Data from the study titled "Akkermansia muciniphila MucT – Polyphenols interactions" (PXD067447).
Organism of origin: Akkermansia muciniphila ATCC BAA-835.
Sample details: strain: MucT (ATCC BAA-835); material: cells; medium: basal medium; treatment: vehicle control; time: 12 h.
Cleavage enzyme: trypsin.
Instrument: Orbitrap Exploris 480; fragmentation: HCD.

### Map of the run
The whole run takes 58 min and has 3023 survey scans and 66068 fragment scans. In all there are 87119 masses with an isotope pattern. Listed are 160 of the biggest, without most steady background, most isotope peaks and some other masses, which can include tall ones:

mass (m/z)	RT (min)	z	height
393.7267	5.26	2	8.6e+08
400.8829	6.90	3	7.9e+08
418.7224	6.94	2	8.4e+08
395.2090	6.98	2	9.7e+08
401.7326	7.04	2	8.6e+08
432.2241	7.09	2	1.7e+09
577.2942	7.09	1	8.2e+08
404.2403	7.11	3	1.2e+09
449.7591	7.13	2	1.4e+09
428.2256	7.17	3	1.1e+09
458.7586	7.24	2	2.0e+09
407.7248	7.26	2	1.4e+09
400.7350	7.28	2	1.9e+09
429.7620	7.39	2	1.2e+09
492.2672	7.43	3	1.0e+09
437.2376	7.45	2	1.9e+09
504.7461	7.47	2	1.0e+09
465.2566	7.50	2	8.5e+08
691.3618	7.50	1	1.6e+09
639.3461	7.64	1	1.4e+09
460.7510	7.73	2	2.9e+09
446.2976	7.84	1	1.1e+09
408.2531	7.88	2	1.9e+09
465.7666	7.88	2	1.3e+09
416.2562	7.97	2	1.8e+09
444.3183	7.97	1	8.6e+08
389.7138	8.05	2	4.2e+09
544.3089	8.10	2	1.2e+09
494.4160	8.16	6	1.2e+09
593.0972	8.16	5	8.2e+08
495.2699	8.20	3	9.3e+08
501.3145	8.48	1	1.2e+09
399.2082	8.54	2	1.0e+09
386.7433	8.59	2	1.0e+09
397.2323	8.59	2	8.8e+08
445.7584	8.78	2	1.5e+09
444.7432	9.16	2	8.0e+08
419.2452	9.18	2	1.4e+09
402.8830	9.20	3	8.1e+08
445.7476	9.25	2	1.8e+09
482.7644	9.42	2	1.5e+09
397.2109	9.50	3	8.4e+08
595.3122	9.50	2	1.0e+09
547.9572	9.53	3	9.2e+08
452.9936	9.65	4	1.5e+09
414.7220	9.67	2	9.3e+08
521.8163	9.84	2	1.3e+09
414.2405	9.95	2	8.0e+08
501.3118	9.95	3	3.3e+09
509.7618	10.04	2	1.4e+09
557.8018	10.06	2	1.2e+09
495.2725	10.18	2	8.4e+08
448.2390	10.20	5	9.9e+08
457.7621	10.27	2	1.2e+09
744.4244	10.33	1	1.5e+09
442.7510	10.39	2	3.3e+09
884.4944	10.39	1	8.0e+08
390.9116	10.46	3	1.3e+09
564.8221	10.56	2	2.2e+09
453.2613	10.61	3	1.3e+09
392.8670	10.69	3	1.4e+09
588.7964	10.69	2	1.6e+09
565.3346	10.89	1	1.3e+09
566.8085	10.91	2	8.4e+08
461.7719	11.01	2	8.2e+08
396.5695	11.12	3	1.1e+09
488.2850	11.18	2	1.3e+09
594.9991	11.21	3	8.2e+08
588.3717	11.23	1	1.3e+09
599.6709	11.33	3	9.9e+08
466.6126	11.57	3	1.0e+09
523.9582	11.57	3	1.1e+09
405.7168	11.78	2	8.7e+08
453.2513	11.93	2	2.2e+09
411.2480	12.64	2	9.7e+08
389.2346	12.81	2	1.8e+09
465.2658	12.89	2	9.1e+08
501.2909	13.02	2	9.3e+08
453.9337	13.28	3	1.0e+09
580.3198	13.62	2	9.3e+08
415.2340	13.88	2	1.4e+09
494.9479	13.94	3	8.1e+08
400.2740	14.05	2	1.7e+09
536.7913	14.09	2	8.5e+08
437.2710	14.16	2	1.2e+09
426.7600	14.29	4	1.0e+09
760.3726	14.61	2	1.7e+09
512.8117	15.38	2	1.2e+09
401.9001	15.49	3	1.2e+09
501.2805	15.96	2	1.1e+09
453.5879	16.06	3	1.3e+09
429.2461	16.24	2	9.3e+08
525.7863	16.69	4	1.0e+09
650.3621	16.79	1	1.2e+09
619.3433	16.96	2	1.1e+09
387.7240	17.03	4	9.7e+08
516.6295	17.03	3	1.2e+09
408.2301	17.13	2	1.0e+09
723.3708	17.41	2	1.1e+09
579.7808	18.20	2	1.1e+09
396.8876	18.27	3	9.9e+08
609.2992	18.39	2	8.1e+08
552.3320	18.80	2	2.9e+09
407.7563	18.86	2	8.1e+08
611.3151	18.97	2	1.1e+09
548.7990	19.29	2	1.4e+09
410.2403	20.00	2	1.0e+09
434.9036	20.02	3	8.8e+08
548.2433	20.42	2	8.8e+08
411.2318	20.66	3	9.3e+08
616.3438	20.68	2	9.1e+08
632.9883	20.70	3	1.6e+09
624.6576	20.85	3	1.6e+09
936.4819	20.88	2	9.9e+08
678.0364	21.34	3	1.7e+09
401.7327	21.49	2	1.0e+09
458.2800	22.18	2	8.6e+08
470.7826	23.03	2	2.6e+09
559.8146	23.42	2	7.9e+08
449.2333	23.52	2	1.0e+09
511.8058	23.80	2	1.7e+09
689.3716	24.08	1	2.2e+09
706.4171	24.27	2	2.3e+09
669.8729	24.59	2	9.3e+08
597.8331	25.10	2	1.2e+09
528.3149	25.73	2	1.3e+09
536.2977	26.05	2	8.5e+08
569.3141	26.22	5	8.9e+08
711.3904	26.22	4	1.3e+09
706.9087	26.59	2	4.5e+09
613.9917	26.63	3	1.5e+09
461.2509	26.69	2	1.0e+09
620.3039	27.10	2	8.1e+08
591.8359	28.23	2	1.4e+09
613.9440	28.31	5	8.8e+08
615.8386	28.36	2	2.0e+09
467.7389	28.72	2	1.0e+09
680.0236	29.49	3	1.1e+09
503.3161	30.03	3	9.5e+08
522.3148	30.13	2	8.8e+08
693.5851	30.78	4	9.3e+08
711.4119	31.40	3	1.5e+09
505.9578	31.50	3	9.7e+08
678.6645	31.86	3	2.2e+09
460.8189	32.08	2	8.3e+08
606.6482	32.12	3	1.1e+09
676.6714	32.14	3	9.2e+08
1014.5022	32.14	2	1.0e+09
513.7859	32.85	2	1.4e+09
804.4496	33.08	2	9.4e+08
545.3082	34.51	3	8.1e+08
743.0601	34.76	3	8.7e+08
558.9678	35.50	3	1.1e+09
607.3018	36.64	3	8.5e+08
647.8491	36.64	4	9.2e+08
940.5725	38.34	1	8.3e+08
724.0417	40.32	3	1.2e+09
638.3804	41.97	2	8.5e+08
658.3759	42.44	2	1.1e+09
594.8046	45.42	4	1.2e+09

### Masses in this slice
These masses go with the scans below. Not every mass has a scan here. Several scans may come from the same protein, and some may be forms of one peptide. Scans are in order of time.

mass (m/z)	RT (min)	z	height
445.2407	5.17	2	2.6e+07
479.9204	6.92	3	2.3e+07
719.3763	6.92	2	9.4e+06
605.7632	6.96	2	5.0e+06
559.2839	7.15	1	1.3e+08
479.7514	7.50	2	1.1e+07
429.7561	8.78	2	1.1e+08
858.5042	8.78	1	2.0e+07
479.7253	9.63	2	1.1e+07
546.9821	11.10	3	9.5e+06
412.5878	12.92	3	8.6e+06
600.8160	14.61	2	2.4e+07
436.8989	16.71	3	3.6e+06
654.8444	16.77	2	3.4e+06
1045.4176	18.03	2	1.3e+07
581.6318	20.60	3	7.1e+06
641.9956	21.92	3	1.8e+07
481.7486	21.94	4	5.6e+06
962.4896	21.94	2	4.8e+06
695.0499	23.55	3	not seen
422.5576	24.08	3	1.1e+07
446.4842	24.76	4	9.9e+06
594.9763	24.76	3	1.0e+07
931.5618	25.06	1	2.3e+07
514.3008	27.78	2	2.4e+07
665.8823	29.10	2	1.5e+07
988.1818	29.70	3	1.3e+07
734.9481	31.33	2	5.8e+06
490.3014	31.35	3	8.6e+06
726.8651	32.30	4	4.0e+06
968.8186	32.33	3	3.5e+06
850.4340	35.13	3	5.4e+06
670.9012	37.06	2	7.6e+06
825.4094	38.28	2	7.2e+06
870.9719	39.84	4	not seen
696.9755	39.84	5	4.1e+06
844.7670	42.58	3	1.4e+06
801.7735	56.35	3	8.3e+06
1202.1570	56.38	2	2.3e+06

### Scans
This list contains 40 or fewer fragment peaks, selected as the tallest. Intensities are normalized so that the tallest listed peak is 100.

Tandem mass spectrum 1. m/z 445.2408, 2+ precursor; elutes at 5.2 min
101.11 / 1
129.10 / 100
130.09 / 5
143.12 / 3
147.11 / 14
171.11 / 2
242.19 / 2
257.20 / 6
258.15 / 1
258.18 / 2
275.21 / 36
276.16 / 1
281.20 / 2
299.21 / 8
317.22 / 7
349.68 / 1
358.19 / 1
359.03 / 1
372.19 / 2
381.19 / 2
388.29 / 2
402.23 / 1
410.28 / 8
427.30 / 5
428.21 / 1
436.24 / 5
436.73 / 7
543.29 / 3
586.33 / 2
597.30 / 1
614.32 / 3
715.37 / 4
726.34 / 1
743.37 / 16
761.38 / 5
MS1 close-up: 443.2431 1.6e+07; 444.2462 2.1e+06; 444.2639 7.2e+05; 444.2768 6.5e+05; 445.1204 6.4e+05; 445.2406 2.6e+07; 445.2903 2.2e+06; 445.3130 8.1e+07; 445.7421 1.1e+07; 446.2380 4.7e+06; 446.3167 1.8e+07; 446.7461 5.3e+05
Top candidate: unassigned

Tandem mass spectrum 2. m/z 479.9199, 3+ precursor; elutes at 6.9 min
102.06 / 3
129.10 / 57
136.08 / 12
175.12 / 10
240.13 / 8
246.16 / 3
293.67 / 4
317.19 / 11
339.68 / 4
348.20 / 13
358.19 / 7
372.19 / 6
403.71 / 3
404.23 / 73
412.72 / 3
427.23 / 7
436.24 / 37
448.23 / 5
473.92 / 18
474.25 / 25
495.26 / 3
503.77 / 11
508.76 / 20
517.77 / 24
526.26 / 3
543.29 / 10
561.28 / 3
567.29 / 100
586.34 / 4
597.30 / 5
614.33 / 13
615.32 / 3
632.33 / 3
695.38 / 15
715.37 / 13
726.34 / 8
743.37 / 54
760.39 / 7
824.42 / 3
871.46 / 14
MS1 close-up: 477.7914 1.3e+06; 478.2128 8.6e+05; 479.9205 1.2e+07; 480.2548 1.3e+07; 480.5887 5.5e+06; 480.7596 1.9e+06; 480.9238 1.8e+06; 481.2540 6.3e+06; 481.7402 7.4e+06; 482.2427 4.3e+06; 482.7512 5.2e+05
Top candidate: KREEAEKYSAAR (confidence 0.99)
Assignments: y1 175.12; y2 246.16; y3 317.19; y4 404.23; y5 567.29; y6 695.38; y6++ 348.20; y7 824.42; y7++ 412.72; y8++ 448.23; b4 543.29; b5 614.33; b6 743.37; b6++ 372.19; b7 871.46; b7++ 436.24; b8++ 517.77; b9++ 561.28; b11++ 632.33; y6-NH3++ 339.68; y7-H2O++ 403.71; b4-NH3 526.26; b5-NH3 597.30; b6-NH3 726.34; b7-H2O++ 427.23; b8-H2O++ 508.76; a6 715.37; p-H2O+++ 473.92; p-NH3+++ 474.25; E immonium 102.06; Y immonium 136.08

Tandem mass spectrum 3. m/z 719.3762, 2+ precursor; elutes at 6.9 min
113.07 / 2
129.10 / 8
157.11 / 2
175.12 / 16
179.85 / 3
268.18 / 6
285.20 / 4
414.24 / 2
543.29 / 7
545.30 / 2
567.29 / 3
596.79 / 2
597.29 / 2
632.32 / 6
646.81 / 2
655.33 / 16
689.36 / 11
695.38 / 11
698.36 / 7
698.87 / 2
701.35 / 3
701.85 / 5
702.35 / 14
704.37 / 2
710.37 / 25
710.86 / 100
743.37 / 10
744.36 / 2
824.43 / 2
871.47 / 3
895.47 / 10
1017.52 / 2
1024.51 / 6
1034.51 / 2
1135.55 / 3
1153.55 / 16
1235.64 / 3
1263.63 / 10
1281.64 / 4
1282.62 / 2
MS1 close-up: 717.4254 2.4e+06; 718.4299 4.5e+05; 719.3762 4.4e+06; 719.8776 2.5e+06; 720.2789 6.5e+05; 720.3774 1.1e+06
Same neutral mass as scan 2, at another charge and at about the same time. Shared peaks include that scan's b4, b6, b7, b11++, y1, y5, y6 and y7.
Top candidate: KREEAEKYSAAR (confidence 0.99)
Assignments: y1 175.12; y5 567.29; y6 695.38; y7 824.43; y8 895.47; y9 1024.51; y10 1153.55; y11++ 655.33; b2 285.20; b3 414.24; b4 543.29; b6 743.37; b7 871.47; b8 1034.51; b10++ 596.79; b11 1263.63; b11++ 632.32; y1-H2O 157.11; y10-H2O 1135.55; y11-NH3++ 646.81; b2-NH3 268.18; b5-NH3 597.29; b8-NH3 1017.52; a11 1235.64; p-H2O++ 710.37; p-NH3++ 710.86

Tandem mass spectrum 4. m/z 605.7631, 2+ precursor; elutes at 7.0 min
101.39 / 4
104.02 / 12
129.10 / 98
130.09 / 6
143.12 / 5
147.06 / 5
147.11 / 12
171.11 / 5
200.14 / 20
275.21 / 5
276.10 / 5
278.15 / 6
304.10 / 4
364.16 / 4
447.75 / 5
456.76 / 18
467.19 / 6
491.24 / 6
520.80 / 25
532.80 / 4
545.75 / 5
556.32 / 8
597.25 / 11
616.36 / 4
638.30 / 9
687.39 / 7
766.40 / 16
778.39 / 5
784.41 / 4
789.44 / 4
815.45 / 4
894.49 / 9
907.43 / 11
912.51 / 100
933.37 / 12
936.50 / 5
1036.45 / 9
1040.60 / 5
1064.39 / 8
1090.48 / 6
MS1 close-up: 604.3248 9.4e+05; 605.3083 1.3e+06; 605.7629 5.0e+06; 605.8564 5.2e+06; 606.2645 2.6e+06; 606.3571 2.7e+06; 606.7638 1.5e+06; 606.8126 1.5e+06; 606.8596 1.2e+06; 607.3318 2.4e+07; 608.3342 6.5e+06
Top candidate: C[Propionamide]EEERSQMK (confidence 0.70)
Assignments: y1 147.11; y2 278.15; y6 778.39; y7 907.43; b2 304.10; b7 933.37; b7++ 467.19; y1-H2O 129.10; y1-NH3 130.09; a1 147.06; a2 276.10; p-NH3++ 597.25

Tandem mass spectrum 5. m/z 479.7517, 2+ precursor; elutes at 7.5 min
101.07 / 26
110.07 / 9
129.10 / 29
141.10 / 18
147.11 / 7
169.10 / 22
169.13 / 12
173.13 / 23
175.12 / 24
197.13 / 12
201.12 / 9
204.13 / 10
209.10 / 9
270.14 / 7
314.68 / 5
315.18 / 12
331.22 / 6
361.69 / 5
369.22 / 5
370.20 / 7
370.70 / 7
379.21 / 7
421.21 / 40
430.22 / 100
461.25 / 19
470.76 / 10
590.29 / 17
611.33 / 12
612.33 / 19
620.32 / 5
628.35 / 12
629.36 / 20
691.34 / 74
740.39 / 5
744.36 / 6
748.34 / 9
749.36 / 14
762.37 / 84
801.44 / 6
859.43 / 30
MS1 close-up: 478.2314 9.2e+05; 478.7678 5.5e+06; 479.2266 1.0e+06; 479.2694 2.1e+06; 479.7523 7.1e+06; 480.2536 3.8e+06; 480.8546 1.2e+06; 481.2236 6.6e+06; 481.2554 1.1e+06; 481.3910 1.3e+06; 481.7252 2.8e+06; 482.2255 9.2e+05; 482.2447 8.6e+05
Top candidate: VPATETQGR (confidence 0.99)
Assignments: y1 175.12; y4 461.25; y5 590.29; y6 691.34; y7 762.37; y8 859.43; y8++ 430.22; b2 197.13; y7-H2O 744.36; y8-H2O++ 421.21; a2 169.13; int(PA-CO) 141.10; int(PA) 169.10; int(PAT) 270.14; Q immonium 101.07

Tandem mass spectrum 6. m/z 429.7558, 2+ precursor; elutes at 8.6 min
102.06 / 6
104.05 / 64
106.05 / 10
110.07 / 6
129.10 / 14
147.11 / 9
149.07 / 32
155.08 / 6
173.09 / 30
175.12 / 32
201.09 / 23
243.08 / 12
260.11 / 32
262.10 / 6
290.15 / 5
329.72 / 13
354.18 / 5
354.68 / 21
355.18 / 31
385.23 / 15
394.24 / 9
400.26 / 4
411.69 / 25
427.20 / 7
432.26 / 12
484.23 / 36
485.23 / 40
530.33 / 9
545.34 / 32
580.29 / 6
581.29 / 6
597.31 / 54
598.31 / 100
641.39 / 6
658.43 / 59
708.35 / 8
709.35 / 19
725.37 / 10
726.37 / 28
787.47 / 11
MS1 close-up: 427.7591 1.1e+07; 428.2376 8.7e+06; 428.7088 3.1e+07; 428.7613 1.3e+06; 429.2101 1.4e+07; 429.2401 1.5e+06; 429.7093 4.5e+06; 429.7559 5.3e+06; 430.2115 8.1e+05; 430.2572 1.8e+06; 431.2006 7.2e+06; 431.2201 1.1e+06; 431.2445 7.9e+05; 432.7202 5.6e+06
Top candidate: AEIIREK (confidence 0.99)
Assignments: y1 147.11; y3 432.26; y4 545.34; y5 658.43; y5++ 329.72; y6 787.47; y6++ 394.24; b2 201.09; y1-H2O 129.10; y5-NH3 641.39; y6-H2O++ 385.23; a2 173.09; E immonium 102.06
Likely co-fragmented peptide: MQLGHDR, 2+, precursor 428.71. Ions: y1 175.12; b2 260.11; y2 290.15; y3 427.20; y4 484.23; y5 597.31; y6 725.37

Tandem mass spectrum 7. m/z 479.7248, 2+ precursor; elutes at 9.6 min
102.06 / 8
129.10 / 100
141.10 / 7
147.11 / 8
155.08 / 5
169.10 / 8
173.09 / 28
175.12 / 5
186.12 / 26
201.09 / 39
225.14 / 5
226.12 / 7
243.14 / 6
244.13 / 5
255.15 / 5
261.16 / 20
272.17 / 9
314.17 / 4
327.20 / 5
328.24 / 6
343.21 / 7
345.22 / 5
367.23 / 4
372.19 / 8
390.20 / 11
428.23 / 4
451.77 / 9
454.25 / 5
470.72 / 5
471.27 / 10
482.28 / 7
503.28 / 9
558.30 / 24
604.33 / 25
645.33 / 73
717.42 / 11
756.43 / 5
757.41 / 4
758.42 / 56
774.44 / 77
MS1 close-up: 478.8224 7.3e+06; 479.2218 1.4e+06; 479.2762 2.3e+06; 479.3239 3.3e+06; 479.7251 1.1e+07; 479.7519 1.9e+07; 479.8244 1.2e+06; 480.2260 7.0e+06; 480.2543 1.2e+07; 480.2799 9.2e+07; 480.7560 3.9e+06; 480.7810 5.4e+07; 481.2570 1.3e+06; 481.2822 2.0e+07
Top candidate: ETDMHGIR (confidence 0.90)
Assignments: y1 175.12; y3 345.22; y4 482.28; a1 102.06; p-H2O++ 470.72
Likely co-fragmented peptide: GKGLTIENK, 2+, precursor 480.28. Ions: y1 147.11; b2 186.12; b3 243.14; y2 261.16; y3 390.20; y4 503.28; y5 604.33; y6 717.42; y7 774.44

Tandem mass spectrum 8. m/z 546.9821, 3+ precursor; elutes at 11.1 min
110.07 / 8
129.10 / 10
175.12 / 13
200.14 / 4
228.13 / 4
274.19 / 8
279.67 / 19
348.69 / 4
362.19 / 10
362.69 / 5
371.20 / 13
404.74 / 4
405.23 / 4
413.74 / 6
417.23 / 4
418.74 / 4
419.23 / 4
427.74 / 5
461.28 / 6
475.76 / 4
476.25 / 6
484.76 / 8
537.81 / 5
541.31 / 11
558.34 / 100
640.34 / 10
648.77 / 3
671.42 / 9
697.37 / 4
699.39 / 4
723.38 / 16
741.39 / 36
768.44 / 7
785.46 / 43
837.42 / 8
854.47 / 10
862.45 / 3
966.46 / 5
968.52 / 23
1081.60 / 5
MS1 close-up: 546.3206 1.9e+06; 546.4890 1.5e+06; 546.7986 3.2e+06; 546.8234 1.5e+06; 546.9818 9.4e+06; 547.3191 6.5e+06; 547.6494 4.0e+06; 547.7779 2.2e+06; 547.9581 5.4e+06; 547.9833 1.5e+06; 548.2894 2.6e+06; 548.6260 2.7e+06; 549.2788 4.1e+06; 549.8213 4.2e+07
Top candidate: EARDAAIQLLQRVR (confidence 0.25)
Assignments: y1 175.12; y2 274.19; b9 968.52; b9++ 484.76; b10 1081.60; b10++ 541.31; b8-H2O 837.42; b9-H2O++ 475.76; b9-NH3++ 476.25

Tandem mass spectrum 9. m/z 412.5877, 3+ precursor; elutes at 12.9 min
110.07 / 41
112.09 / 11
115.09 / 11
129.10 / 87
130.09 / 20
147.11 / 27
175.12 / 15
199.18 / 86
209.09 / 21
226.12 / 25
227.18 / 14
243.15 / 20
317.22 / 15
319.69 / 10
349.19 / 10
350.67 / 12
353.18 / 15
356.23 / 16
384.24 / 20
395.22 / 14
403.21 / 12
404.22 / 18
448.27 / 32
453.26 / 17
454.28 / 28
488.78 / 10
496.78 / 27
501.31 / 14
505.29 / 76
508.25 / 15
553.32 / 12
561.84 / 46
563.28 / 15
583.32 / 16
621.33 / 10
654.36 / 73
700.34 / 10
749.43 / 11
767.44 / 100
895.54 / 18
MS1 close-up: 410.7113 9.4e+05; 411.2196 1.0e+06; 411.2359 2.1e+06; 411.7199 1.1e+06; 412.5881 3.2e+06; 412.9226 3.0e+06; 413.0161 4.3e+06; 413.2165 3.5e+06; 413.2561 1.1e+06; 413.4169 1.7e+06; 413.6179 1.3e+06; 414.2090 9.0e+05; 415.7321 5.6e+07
Top candidate: LINKLAEHGIK (confidence 0.99)
Assignments: y1 147.11; y3 317.22; y4 454.28; y5 583.32; y6 654.36; y7 767.44; y8 895.54; y8++ 448.27; y9++ 505.29; y10++ 561.84; b2 227.18; b9++ 488.78; y1-H2O 129.10; y1-NH3 130.09; y7-H2O 749.43; y9-NH3++ 496.78; y10-NH3++ 553.32; a2 199.18; int(NK) 243.15; int(INK) 356.23; H immonium 110.07

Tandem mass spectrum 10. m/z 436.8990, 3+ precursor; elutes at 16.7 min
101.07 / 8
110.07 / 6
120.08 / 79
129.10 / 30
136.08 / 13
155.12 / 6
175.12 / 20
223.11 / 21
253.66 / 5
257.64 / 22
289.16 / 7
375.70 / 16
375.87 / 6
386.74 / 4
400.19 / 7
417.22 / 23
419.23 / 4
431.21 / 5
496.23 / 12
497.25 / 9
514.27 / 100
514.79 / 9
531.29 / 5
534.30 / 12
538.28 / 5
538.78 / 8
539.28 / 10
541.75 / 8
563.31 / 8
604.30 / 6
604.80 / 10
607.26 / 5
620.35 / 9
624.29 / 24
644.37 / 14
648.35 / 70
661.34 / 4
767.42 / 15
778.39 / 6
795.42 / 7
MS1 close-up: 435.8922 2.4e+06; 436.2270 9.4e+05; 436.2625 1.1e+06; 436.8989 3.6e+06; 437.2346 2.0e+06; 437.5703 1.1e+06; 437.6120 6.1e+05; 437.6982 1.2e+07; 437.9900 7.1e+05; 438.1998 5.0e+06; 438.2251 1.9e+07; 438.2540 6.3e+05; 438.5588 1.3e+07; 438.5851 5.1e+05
Top candidate: IRTYNFPQNR (confidence 0.99)
Assignments: y1 175.12; y2 289.16; y3 417.22; y4 514.27; y4++ 257.64; y5 661.34; b4 534.30; b5 648.35; b6 795.42; y3-NH3 400.19; y4-NH3 497.25; b6-NH3 778.39; a5 620.35; a6 767.42; Q immonium 101.07; F immonium 120.08; Y immonium 136.08

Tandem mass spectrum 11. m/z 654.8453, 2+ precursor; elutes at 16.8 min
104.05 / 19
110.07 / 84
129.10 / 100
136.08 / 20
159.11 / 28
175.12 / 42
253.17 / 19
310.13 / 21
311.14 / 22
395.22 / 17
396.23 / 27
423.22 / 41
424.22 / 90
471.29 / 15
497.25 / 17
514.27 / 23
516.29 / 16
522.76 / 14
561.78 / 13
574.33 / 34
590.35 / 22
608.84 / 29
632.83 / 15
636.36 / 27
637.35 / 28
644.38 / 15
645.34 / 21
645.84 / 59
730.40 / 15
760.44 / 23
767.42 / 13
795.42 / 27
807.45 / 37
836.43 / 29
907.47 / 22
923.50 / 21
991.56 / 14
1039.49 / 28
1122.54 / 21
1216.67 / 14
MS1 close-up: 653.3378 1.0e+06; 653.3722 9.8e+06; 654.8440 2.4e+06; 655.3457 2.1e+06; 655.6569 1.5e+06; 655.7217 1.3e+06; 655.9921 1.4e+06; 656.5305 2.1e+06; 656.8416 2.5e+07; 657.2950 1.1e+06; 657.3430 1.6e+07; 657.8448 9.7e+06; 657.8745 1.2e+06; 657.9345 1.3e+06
The same neutral mass as scan 10, in a different charge state and at about the same time. Shared peaks include that scan's b6, y1 and y4.
Top candidate: IRTYNFPQNR (confidence 0.90)
Assignments: y1 175.12; y4 514.27; y8 1039.49; b6 795.42; y4-NH3 497.25; b2-NH3 253.17; b4-H2O 516.29; a6 767.42; p-H2O++ 645.84; Y immonium 136.08

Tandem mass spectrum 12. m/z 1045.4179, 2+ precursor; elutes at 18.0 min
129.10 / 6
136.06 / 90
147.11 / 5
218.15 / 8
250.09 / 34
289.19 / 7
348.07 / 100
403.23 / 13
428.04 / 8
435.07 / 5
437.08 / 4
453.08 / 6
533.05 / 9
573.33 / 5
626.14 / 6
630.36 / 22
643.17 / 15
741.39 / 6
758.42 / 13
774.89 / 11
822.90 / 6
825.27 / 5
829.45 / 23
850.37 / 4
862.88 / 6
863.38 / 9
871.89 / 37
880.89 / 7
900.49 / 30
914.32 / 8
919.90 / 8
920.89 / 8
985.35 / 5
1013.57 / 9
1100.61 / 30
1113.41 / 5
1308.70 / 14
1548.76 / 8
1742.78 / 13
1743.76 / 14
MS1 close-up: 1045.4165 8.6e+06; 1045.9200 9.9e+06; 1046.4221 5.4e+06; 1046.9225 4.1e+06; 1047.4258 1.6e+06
Top candidate: no reliable match

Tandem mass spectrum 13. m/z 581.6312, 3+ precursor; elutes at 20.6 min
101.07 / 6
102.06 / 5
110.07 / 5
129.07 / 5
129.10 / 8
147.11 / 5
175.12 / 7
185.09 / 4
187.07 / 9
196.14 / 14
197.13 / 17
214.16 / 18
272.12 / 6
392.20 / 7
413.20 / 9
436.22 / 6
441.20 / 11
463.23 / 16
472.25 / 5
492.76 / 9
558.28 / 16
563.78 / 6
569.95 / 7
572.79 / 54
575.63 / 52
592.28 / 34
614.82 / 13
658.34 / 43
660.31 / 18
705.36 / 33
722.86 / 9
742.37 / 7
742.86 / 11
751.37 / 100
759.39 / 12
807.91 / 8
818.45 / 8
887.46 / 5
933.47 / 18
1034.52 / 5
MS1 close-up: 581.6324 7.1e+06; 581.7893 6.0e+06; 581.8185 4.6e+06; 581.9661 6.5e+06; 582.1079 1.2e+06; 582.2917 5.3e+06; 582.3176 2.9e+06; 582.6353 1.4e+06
Top candidate: QIGESLMLHRGMNTR (confidence 0.99)
Assignments: y1 175.12; y7++ 436.22; y8++ 492.76; y9++ 558.28; y10++ 614.82; y11++ 658.34; y12++ 722.86; y13++ 751.37; y14++ 807.91; y13-H2O++ 742.37; y13-NH3++ 742.86; a1 101.07; a2 214.16; p-H2O+++ 575.63; int(GE) 187.07; E immonium 102.06; H immonium 110.07

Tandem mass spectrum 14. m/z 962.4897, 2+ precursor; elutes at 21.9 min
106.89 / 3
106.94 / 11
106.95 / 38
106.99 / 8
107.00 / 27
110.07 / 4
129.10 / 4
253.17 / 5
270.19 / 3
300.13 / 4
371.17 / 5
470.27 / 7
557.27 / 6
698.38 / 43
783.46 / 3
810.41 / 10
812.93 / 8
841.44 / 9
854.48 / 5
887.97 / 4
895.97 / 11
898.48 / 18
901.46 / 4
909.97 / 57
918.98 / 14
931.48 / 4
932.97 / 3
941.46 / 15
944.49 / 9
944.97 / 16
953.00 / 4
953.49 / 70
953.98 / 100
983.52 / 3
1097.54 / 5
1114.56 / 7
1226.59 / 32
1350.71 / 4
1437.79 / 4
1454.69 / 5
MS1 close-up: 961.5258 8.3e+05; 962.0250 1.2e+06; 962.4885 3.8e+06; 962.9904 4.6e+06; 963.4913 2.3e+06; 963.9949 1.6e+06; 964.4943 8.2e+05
Top candidate: IRAELDREMPGVSVAGHS (confidence 0.99)
Assignments: y3 300.13; y4 371.17; y6 557.27; y9 810.41; y10 941.46; y12 1226.59; y14 1454.69; b2 270.19; b4 470.27; b6 698.38; b7 854.48; b8 983.52; b9 1114.56; b15++ 812.93; b16++ 841.44; b17++ 909.97; b2-NH3 253.17; b9-NH3 1097.54; b17-NH3++ 901.46; p-H2O++ 953.49; p-NH3++ 953.98; H immonium 110.07

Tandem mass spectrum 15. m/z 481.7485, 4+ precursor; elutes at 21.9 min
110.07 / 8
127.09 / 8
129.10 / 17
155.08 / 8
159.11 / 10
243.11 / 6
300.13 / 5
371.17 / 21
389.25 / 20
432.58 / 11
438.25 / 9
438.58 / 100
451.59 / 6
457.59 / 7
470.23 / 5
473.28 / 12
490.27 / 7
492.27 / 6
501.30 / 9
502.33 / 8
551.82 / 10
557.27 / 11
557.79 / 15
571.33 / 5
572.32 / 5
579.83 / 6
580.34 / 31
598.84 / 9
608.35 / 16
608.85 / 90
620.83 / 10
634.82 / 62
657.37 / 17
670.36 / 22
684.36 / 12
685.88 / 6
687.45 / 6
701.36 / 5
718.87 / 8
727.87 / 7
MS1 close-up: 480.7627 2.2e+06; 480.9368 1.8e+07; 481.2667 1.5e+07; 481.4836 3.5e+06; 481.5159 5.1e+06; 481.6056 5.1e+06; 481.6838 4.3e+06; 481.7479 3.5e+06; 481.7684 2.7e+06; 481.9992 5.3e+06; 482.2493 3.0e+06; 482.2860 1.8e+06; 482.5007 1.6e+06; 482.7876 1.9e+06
The same neutral mass as scan 14, at another charge and at about the same time. Recurring here: scan 14's y3, y4 and y6.
Top candidate: IRAELDREMPGVSVAGHS (confidence 0.90)
Assignments: y2 243.11; y3 300.13; y4 371.17; y5 470.23; y6 557.27; b8++ 492.27; b9++ 557.79; b11++ 634.82; b12++ 684.36; b13++ 727.87; b2-NH3++ 127.09; b13-H2O++ 718.87; H immonium 110.07

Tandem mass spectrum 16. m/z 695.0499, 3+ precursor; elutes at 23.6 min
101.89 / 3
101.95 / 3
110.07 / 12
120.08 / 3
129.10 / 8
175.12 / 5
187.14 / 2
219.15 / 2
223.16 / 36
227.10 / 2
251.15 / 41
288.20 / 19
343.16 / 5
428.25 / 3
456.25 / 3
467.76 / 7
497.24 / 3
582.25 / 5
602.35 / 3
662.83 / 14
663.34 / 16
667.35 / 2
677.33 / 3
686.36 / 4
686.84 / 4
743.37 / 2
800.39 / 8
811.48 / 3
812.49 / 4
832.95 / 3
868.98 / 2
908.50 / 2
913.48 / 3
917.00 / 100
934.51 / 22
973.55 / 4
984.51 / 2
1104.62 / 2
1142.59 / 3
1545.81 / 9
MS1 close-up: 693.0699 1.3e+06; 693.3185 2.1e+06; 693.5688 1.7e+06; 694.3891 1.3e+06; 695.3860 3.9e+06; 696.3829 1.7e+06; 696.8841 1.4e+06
Top candidate: HLPASAPRPVQAGLGVEDIR (confidence 0.70)
Assignments: y1 175.12; y2 288.20; y16++ 832.95; y18++ 917.00; y19++ 973.55; b2 251.15; y18-NH3++ 908.50; a2 223.16; H immonium 110.07
Likely co-fragmented peptide: FVSAAIGPEAEAAR, 2+, precursor 694.86. Ions: y7 743.37; y8 800.39; y9 913.48; y10 984.51

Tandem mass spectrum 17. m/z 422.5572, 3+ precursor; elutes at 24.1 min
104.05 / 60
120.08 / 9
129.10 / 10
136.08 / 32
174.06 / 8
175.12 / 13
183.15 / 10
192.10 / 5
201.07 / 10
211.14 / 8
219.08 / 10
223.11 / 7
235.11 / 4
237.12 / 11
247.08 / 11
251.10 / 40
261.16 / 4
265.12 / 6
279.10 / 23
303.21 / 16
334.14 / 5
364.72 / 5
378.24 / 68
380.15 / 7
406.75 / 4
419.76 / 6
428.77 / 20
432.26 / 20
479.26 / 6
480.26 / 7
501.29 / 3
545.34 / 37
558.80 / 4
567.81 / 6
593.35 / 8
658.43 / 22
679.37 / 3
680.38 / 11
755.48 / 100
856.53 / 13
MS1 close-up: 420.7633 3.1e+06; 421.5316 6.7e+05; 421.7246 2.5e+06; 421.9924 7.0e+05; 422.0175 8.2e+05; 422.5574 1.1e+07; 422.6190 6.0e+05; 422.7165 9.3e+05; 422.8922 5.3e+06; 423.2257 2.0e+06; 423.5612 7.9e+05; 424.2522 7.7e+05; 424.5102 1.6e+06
Top candidate: MDYTPLIEKR (confidence 0.99)
Assignments: y1 175.12; y2 303.21; y3 432.26; y4 545.34; y5 658.43; y6 755.48; y6++ 378.24; y7 856.53; y7++ 428.77; y9++ 567.81; b2 247.08; y7-H2O++ 419.76; y8-H2O++ 501.29; y9-H2O++ 558.80; a2 219.08; int(PL-CO) 183.15; int(PL) 211.14; int(YT-CO) 237.12; int(DY-CO) 251.10; int(YT) 265.12; int(DY) 279.10; int(DYT) 380.15; M immonium 104.05; Y immonium 136.08

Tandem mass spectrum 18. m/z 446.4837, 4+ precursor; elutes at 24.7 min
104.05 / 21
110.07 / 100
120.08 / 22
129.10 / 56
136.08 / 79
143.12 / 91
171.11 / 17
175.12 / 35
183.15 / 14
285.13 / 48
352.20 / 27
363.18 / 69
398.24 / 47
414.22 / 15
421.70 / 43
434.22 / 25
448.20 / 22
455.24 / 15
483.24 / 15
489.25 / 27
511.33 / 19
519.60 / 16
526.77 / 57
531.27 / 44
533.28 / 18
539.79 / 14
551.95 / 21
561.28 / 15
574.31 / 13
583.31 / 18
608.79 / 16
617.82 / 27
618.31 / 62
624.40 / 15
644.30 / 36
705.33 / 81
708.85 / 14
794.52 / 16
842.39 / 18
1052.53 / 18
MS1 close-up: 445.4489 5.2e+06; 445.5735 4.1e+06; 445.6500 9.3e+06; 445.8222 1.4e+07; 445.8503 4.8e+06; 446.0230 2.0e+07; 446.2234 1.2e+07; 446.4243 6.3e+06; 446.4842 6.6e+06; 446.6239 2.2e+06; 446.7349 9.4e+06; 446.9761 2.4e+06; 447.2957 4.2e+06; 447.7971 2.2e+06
Top candidate: AVFHYIPLHSSPAGMR (confidence 0.99)
Assignments: y1 175.12; y3 363.18; y4 434.22; y5 531.27; y7 705.33; y8 842.39; y8++ 421.70; y10 1052.53; y10++ 526.77; y13+++ 489.25; b2 171.11; b4 455.24; b5 618.31; b9++ 539.79; b10++ 583.31; b10-H2O++ 574.31; b11-H2O++ 617.82; a2 143.12; int(FH) 285.13; int(HYI) 414.22; int(FHY) 448.20; int(FHYI) 561.28; M immonium 104.05; H immonium 110.07; F immonium 120.08; Y immonium 136.08

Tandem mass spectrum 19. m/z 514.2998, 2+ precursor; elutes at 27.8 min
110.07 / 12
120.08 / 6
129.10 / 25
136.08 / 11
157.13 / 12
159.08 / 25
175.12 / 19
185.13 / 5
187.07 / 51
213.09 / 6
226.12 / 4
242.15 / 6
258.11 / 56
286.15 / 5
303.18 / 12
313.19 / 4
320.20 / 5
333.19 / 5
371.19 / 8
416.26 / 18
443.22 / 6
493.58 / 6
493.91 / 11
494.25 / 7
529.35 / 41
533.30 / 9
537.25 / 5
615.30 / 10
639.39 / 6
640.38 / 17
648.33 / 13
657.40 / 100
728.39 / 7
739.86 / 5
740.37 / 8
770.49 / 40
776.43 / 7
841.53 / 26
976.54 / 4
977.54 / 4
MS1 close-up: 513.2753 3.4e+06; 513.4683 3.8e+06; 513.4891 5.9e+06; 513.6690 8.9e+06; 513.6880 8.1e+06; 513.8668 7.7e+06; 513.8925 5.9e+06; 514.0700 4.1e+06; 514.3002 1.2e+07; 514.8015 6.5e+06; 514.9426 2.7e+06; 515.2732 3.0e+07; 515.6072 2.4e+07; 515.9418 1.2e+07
Top candidate: DAAIQLLQR (confidence 0.99)
Assignments: y1 175.12; y2 303.18; y3 416.26; y4 529.35; y5 657.40; y6 770.49; y7 841.53; b2 187.07; b3 258.11; b4 371.19; y2-NH3 286.15; y5-NH3 640.38; a2 159.08; int(AI-CO) 157.13; int(AI) 185.13; int(IQ) 242.15; int(AIQ) 313.19
Likely co-fragmented peptide: NKFHALVNKYASTLSIKDSLSAR, 5+, precursor 513.49. Ions: y3 333.19; y5 533.30; y6 648.33; y7 776.43; y9 976.54

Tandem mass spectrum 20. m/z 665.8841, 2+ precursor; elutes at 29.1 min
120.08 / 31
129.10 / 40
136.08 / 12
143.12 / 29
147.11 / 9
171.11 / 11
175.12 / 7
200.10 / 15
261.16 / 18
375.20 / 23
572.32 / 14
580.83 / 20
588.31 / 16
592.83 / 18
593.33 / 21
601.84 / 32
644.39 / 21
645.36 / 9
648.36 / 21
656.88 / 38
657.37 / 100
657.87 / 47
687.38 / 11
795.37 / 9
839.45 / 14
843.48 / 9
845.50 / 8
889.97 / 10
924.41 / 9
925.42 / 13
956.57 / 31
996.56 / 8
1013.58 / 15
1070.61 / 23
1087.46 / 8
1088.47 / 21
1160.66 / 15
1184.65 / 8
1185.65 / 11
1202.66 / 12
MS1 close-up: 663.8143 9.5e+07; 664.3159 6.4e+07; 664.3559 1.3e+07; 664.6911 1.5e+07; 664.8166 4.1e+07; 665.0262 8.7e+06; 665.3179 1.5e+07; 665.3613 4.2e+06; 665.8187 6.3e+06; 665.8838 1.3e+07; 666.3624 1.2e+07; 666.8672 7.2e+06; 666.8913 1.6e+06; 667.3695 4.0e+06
Top candidate: AVFGLRRIQDR (confidence 0.90)
Assignments: y1 175.12; y5 687.38; y6 843.48; y7 956.57; y8 1013.58; y9 1160.66; y9++ 580.83; b2 171.11; b4 375.20; b6 644.39; y8-NH3 996.56; y9-NH3++ 572.32; a2 143.12; p-H2O++ 656.88; p-NH3++ 657.37; F immonium 120.08

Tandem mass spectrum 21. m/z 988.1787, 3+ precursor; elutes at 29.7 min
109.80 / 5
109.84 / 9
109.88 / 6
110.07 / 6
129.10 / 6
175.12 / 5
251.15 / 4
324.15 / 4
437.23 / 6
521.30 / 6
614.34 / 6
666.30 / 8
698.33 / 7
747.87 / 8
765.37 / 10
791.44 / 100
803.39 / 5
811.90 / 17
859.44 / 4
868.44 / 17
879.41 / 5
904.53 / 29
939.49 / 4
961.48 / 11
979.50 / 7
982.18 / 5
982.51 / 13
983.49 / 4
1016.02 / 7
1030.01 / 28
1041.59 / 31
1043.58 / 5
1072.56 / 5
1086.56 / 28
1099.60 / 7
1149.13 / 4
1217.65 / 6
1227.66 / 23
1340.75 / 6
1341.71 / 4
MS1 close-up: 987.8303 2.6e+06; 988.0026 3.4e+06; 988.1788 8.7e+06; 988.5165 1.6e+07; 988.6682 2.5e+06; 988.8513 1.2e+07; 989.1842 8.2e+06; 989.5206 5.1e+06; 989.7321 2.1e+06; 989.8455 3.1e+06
Top candidate: unknown

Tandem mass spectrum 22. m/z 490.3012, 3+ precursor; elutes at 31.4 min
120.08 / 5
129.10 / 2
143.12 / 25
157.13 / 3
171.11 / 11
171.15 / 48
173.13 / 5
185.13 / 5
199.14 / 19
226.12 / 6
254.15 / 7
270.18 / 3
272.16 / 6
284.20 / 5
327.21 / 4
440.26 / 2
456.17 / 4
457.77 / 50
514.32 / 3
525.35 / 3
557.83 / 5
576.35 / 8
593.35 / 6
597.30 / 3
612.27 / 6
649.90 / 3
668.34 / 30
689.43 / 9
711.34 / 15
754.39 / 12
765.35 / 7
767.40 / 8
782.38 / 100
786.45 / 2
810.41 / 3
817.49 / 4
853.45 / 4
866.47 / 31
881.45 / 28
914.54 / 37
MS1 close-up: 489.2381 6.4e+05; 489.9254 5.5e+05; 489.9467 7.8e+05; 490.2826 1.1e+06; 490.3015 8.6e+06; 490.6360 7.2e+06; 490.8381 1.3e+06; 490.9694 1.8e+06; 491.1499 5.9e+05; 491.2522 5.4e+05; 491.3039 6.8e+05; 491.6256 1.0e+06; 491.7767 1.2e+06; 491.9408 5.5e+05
Top candidate: GLLASIPQLSSVRK (confidence 0.99)
Assignments: y5 576.35; y6 689.43; y7 817.49; y8 914.54; y8++ 457.77; y9++ 514.32; y10++ 557.83; y11++ 593.35; y12++ 649.90; b2 171.11; b3 284.20; y1-H2O 129.10; a2 143.12; int(LAS-H2O) 254.15; int(LAS) 272.16

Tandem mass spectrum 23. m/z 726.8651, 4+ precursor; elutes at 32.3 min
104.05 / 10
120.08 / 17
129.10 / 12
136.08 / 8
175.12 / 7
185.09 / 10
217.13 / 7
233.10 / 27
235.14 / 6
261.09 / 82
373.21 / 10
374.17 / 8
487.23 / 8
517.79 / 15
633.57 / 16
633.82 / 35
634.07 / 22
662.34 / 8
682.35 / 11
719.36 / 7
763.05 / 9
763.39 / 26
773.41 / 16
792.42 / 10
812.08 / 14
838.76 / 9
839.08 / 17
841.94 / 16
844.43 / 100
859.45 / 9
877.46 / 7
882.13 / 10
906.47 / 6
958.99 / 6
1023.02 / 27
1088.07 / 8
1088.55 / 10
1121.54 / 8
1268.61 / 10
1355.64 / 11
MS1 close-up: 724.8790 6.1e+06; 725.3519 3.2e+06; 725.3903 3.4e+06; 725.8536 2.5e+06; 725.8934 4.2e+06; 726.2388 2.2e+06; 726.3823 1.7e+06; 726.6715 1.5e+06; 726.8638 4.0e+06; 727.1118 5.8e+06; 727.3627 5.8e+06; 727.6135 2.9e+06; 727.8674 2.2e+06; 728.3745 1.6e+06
Top candidate: MEIPFNQPHQHGPELDYIRDAIQR (confidence 0.90)
Assignments: y1 175.12; y8++ 517.79; y13++ 773.41; y14++ 841.94; y17++ 1023.02; y17+++ 682.35; y19+++ 763.05; y20+++ 812.08; y21+++ 844.43; y21++++ 633.57; y22+++ 882.13; b2 261.09; a2 233.10; M immonium 104.05; F immonium 120.08; Y immonium 136.08; y21++++ iso1 633.82; y21++++ iso2 634.07

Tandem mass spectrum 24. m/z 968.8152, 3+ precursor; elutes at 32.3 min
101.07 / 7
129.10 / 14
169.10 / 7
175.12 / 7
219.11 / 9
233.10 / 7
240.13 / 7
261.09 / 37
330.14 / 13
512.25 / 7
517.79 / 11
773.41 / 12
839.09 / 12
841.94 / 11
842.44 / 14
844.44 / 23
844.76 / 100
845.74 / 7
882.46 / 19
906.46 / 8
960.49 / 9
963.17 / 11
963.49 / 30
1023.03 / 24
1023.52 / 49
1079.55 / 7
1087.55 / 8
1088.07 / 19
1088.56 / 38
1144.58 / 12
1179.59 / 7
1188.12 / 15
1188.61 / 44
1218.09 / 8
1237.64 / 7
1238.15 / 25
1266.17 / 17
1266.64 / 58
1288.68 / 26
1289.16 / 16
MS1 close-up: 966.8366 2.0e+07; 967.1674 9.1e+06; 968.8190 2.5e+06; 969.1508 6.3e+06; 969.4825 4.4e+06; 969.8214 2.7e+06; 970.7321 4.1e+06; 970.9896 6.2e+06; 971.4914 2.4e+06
Same neutral mass as scan 23, at another charge and at about the same time. The peaks in common include that scan's b2, y1, y8++, y13++, y14++ and y17++.
Top candidate: MEIPFNQPHQHGPELDYIRDAIQR (confidence 0.90)
Assignments: y1 175.12; y8++ 517.79; y13++ 773.41; y14++ 841.94; y17++ 1023.03; b2 261.09; a2 233.10; Q immonium 101.07; y14++ iso1 842.44; y17++ iso1 1023.52

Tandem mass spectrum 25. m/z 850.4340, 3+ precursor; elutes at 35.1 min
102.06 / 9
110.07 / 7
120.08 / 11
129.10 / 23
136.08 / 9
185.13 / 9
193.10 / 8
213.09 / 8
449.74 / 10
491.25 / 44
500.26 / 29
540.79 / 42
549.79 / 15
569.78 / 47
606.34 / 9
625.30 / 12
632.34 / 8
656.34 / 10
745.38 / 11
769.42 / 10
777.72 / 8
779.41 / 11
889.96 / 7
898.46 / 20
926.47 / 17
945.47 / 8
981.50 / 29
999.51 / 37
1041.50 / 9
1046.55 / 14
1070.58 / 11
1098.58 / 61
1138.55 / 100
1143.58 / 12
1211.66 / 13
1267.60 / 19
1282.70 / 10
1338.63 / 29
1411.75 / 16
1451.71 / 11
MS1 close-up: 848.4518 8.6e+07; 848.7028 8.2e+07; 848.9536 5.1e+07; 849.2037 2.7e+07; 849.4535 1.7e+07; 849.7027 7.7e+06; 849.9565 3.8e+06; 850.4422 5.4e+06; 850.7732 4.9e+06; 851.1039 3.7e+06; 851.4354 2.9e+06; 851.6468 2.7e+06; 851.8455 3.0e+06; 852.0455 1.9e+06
Top candidate: QRLEELETVIAEPDFFNDQKK (confidence 0.99)
Assignments: y5 632.34; y6 779.41; y7 926.47; y8 1041.50; y9 1138.55; y9++ 569.78; y10 1267.60; y11 1338.63; y12 1451.71; b5 656.34; b6 769.42; b7 898.46; b7++ 449.74; b8 999.51; b8++ 500.26; b9 1098.58; b9++ 549.79; b10 1211.66; b10++ 606.34; b11 1282.70; b12 1411.75; y1-H2O 129.10; y10-H2O++ 625.30; b8-H2O 981.50; b8-H2O++ 491.25; b9-H2O++ 540.79; int(IA) 185.13; int(PD) 213.09; E immonium 102.06; F immonium 120.08

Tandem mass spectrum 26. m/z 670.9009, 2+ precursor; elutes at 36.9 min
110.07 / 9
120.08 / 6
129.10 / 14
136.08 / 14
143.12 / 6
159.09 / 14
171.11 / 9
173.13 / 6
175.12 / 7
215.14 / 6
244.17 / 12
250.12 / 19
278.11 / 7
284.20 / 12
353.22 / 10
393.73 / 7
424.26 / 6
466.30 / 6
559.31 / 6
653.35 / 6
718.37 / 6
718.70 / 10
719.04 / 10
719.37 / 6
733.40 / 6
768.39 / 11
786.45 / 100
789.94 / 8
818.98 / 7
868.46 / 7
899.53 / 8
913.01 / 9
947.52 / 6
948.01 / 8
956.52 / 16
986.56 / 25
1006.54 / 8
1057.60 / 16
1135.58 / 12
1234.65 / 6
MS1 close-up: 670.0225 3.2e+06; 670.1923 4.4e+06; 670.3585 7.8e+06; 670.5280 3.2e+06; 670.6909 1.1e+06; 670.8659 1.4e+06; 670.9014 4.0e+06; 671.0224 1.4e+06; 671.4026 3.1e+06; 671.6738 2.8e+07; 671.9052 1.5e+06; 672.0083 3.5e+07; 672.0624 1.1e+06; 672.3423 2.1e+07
Relative to scan 22, this peptide measures about 128.09 Da lighter. Shared peaks include scan 22's b2 and b3. Moved by the same mass, divided by the ion's charge: scan 22's y8 to 786.45 (y7 here), y8++ to 393.73 (y7++ here).
Top candidate: GLLASIPQLSSVR (confidence 0.99)
Assignments: y1 175.12; y7 786.45; y7++ 393.73; y8 899.53; y9 986.56; y10 1057.60; b2 171.11; b3 284.20; b5-H2O 424.26; a2 143.12

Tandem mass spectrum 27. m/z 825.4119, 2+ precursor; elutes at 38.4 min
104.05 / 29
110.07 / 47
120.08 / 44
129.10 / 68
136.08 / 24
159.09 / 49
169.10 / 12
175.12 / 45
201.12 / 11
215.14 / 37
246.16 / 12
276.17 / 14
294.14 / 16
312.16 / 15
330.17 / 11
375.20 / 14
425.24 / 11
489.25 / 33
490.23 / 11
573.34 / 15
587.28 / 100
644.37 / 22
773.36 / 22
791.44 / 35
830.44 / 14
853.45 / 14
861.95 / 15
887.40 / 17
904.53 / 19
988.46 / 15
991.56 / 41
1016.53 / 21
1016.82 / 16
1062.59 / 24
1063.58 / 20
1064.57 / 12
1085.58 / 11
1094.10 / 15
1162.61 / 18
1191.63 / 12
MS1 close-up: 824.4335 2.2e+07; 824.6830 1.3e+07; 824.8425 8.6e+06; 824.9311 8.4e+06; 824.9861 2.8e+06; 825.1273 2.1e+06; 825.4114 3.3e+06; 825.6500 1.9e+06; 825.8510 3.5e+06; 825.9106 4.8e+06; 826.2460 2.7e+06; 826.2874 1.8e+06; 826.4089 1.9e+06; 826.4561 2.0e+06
Top candidate: AGTGGDEASLFAGDLLR (confidence 0.99)
Assignments: y1 175.12; y5 573.34; y6 644.37; y7 791.44; y8 904.53; y9 991.56; y10 1062.59; y11 1191.63; F immonium 120.08
Likely co-fragmented peptide: EISIFKPSDRIGKPYIQVDPKKIVGVVETNWPDEAR, 5+, precursor 825.65. Ions: y2 246.16; b3 330.17; y3 375.20; y4 490.23; y5 587.28; y6 773.36; y7 887.40; y8 988.46

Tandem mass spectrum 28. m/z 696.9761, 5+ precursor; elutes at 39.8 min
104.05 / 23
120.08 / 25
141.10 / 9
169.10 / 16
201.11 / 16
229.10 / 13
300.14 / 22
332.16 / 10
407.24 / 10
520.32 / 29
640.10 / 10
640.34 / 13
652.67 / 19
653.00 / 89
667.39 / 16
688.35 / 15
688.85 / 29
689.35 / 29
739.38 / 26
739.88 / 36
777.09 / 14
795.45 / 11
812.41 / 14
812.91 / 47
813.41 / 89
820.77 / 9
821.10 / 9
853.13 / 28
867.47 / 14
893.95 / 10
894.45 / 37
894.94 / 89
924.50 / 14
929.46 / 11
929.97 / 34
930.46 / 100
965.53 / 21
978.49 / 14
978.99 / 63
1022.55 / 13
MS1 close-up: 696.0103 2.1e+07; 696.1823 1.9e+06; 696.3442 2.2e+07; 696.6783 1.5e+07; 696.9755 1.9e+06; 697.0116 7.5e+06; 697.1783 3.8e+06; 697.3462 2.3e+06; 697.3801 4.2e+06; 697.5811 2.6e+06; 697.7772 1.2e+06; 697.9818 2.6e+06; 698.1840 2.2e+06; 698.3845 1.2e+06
Top candidate: HIGVIFQEPMTALNPVHSIGRQIGESLMLHR (confidence 0.90)
Assignments: y15++ 867.47; y17++ 965.53; y18++ 1022.55; y21+++ 777.09; y22+++ 820.77; y23+++ 853.13; b4 407.24; b5 520.32; b6 667.39; b7 795.45; b8 924.50; M immonium 104.05; F immonium 120.08

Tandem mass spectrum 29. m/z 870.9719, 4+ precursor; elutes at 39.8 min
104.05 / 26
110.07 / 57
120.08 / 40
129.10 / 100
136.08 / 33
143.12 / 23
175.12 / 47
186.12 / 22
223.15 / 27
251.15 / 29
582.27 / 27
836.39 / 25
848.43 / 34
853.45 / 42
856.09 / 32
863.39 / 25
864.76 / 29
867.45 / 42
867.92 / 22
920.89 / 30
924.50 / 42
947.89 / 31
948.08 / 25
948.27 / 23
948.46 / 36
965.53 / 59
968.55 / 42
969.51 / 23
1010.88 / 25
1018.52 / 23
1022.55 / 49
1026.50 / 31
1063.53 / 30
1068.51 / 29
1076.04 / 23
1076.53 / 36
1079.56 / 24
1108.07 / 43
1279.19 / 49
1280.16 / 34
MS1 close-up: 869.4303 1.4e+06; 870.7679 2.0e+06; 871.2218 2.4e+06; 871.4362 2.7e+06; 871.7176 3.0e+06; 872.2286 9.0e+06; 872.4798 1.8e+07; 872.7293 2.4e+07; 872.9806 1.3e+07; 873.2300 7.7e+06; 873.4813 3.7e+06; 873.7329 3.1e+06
The same neutral mass as scan 28, at another charge and at about the same time. Recurring here: scan 28's b8, y17++ and y18++.
Top candidate: HIGVIFQEPMTALNPVHSIGRQIGESLMLHR (confidence 0.60)
Assignments: y1 175.12; y17++ 965.53; y18++ 1022.55; y23++ 1279.19; b2 251.15; b8 924.50; a2 223.15; M immonium 104.05; H immonium 110.07; F immonium 120.08

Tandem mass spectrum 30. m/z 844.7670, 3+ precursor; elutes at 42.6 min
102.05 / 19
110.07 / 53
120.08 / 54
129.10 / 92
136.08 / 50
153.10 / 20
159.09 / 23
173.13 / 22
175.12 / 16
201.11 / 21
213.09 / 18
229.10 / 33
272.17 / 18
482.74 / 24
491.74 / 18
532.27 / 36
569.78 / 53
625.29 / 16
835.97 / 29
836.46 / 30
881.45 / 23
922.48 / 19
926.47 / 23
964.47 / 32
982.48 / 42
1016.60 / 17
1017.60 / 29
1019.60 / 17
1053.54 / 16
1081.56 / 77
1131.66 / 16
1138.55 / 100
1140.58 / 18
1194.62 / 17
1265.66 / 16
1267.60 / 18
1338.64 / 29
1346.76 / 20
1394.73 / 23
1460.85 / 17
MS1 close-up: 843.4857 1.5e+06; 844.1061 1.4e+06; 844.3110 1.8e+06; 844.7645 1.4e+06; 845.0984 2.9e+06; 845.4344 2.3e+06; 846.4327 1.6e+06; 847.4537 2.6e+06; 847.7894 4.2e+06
Compared with scan 25, the neutral mass is about 17.00 Da lighter. Recurring here: scan 25's y7, y9, y9++, y10 and y11. Moved by the same mass: that scan's b7 to 881.45, b9 to 1081.56, b12 to 1394.73.
Top candidate: [Gln->pyro-Glu]-QRLEELETVIAEPDFFNDQKK (confidence 0.90)
Assignments: y7 926.47; y9 1138.55; y9++ 569.78; y10 1267.60; y11 1338.64; b7 881.45; b8 982.48; b8++ 491.74; b9 1081.56; b10 1194.62; b11 1265.66; b12 1394.73; y1-H2O 129.10; y10-H2O++ 625.29; b8-H2O 964.47; b8-H2O++ 482.74; b9-H2O++ 532.27; int(PD) 213.09; E immonium 102.05; F immonium 120.08

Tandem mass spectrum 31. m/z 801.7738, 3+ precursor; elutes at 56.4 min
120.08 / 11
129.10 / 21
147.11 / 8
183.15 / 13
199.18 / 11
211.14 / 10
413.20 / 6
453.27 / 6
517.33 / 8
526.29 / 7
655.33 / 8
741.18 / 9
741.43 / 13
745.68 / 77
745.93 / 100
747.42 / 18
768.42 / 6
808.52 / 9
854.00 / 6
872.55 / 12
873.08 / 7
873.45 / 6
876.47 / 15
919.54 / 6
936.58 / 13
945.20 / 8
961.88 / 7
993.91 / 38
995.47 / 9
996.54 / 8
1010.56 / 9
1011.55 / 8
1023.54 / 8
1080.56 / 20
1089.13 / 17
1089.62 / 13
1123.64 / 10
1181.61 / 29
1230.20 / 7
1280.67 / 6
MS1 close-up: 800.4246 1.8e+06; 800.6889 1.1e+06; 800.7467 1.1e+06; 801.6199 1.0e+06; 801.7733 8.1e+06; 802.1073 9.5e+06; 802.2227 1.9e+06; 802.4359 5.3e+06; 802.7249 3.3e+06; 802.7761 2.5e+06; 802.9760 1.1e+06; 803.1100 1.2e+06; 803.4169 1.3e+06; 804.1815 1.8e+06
Top candidate: SDPLLEIKNLVTGFETESGLLK (confidence 0.99)
Assignments: y1 147.11; y5 517.33; y7 747.42; y8 876.47; y9 1023.54; y10 1080.56; y11 1181.61; y12 1280.67; b4 413.20; b5 526.29; b6 655.33; b7 768.42; b9 1010.56; b10 1123.64; y1-H2O 129.10; int(PLLE) 453.27; F immonium 120.08

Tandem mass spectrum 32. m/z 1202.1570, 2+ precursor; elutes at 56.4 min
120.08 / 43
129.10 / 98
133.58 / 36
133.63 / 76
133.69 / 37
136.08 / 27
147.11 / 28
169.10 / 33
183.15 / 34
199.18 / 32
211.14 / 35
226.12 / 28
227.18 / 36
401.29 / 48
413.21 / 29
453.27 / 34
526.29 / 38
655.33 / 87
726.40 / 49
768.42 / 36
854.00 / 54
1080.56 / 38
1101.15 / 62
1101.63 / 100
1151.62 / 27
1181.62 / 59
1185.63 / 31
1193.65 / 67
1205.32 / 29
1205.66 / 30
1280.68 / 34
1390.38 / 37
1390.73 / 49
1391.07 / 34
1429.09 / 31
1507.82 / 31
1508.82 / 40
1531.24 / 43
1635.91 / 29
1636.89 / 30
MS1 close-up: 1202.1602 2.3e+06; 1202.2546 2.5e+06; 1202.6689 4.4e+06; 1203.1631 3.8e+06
The same neutral mass as scan 31, in a different charge state and at about the same time. The peaks in common include scan 31's b4, b5, b6, b7, y1, y10, y11 and y12.
Top candidate: SDPLLEIKNLVTGFETESGLLK (confidence 0.90)
Assignments: y1 147.11; y10 1080.56; y11 1181.62; y12 1280.68; y14 1507.82; y15 1635.91; y20++ 1101.15; b4 413.21; b5 526.29; b6 655.33; b7 768.42; y1-H2O 129.10; b11-NH3 1205.66; p-NH3++ 1193.65; int(PLLE) 453.27; F immonium 120.08; y14 iso1 1508.82

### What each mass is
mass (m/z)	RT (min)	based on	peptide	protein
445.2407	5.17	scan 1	unknown	-
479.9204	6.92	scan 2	KREEAEKYSAAR	prfA
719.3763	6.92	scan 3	KREEAEKYSAAR	prfA
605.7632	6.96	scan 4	C[Propionamide]EEERSQMK (uncertain)	prfA, if the peptide is right
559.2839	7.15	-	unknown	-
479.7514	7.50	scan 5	VPATETQGR	prfA
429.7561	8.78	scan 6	AEIIREK	TDP-4-keto-6-deoxy-D-glucose transaminase (B2UNW9)
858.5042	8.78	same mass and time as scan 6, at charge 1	AEIIREK	TDP-4-keto-6-deoxy-D-glucose transaminase (B2UNW9)
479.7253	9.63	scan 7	ETDMHGIR	Oligopeptide/dipeptide ABC transporter, ATPase subunit (B2UN55)
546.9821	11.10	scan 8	EARDAAIQLLQRVR (only a guess)	Oligopeptide/dipeptide ABC transporter, ATPase subunit (B2UN55), if the peptide is right
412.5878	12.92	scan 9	LINKLAEHGIK	TDP-4-keto-6-deoxy-D-glucose transaminase (B2UNW9)
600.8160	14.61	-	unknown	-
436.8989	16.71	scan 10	IRTYNFPQNR	prfA
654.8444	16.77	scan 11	IRTYNFPQNR	prfA
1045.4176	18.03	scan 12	unknown	-
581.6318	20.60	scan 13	QIGESLMLHRGMNTR	Oligopeptide/dipeptide ABC transporter, ATPase subunit (B2UN55)
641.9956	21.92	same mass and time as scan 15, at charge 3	IRAELDREMPGVSVAGHS	Sodium/hydrogen exchanger (B2UQ13)
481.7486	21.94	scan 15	IRAELDREMPGVSVAGHS	Sodium/hydrogen exchanger (B2UQ13)
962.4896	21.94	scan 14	IRAELDREMPGVSVAGHS	Sodium/hydrogen exchanger (B2UQ13)
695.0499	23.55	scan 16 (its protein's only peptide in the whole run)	HLPASAPRPVQAGLGVEDIR (uncertain)	Uncharacterized protein (B2UMK2), if the peptide is right (rests on one peptide)
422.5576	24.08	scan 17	MDYTPLIEKR	prfA
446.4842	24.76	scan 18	AVFHYIPLHSSPAGMR	TDP-4-keto-6-deoxy-D-glucose transaminase (B2UNW9)
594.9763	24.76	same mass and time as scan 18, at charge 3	AVFHYIPLHSSPAGMR	TDP-4-keto-6-deoxy-D-glucose transaminase (B2UNW9)
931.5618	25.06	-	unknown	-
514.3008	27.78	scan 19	DAAIQLLQR	Oligopeptide/dipeptide ABC transporter, ATPase subunit (B2UN55)
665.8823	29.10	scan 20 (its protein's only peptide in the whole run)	AVFGLRRIQDR	Uncharacterized protein (A0AAP8T8T5) (rests on one peptide)
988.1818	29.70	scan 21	unknown	-
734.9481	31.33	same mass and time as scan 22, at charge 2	GLLASIPQLSSVRK	Oligopeptide/dipeptide ABC transporter, ATPase subunit (B2UN55)
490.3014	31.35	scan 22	GLLASIPQLSSVRK	Oligopeptide/dipeptide ABC transporter, ATPase subunit (B2UN55)
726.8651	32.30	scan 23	MEIPFNQPHQHGPELDYIRDAIQR	TDP-4-keto-6-deoxy-D-glucose transaminase (B2UNW9)
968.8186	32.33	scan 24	MEIPFNQPHQHGPELDYIRDAIQR	TDP-4-keto-6-deoxy-D-glucose transaminase (B2UNW9)
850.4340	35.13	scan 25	QRLEELETVIAEPDFFNDQKK	prfA
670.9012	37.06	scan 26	GLLASIPQLSSVR	Oligopeptide/dipeptide ABC transporter, ATPase subunit (B2UN55)
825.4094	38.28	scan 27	AGTGGDEASLFAGDLLR	prfA
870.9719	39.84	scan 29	HIGVIFQEPMTALNPVHSIGRQIGESLMLHR (uncertain)	Oligopeptide/dipeptide ABC transporter, ATPase subunit (B2UN55), if the peptide is right
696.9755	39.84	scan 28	HIGVIFQEPMTALNPVHSIGRQIGESLMLHR	Oligopeptide/dipeptide ABC transporter, ATPase subunit (B2UN55)
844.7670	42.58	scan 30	[Gln->pyro-Glu]-QRLEELETVIAEPDFFNDQKK	prfA
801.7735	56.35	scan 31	SDPLLEIKNLVTGFETESGLLK	Oligopeptide/dipeptide ABC transporter, ATPase subunit (B2UN55)
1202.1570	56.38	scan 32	SDPLLEIKNLVTGFETESGLLK	Oligopeptide/dipeptide ABC transporter, ATPase subunit (B2UN55)

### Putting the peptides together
- Scans 2, 3, 5, 10, 11, 17, 25, 27 and 30: 6 peptides of Peptide chain release factor 1 (prfA, B2UL99). These scans cover residues 1-10, 12-32, 117-133, 187-195, 282-293 and 306-315 of its 358 residues. Scan 4 may belong here too.
- Scans 6, 9, 18, 23 and 24: 4 peptides of TDP-4-keto-6-deoxy-D-glucose transaminase (Amuc_0501, B2UNW9). These scans cover residues 1-24, 203-209 and 306-332 of its 379 residues.
- Scans 7, 13, 19, 22, 26, 28, 31 and 32: 7 peptides of Oligopeptide/dipeptide ABC transporter, ATPase subunit (Amuc_1852, B2UN55). These scans cover residues 2-23, 83-90, 93-128, 132-140 and 255-268 of its 325 residues. Scans 8 and 29 may belong here too.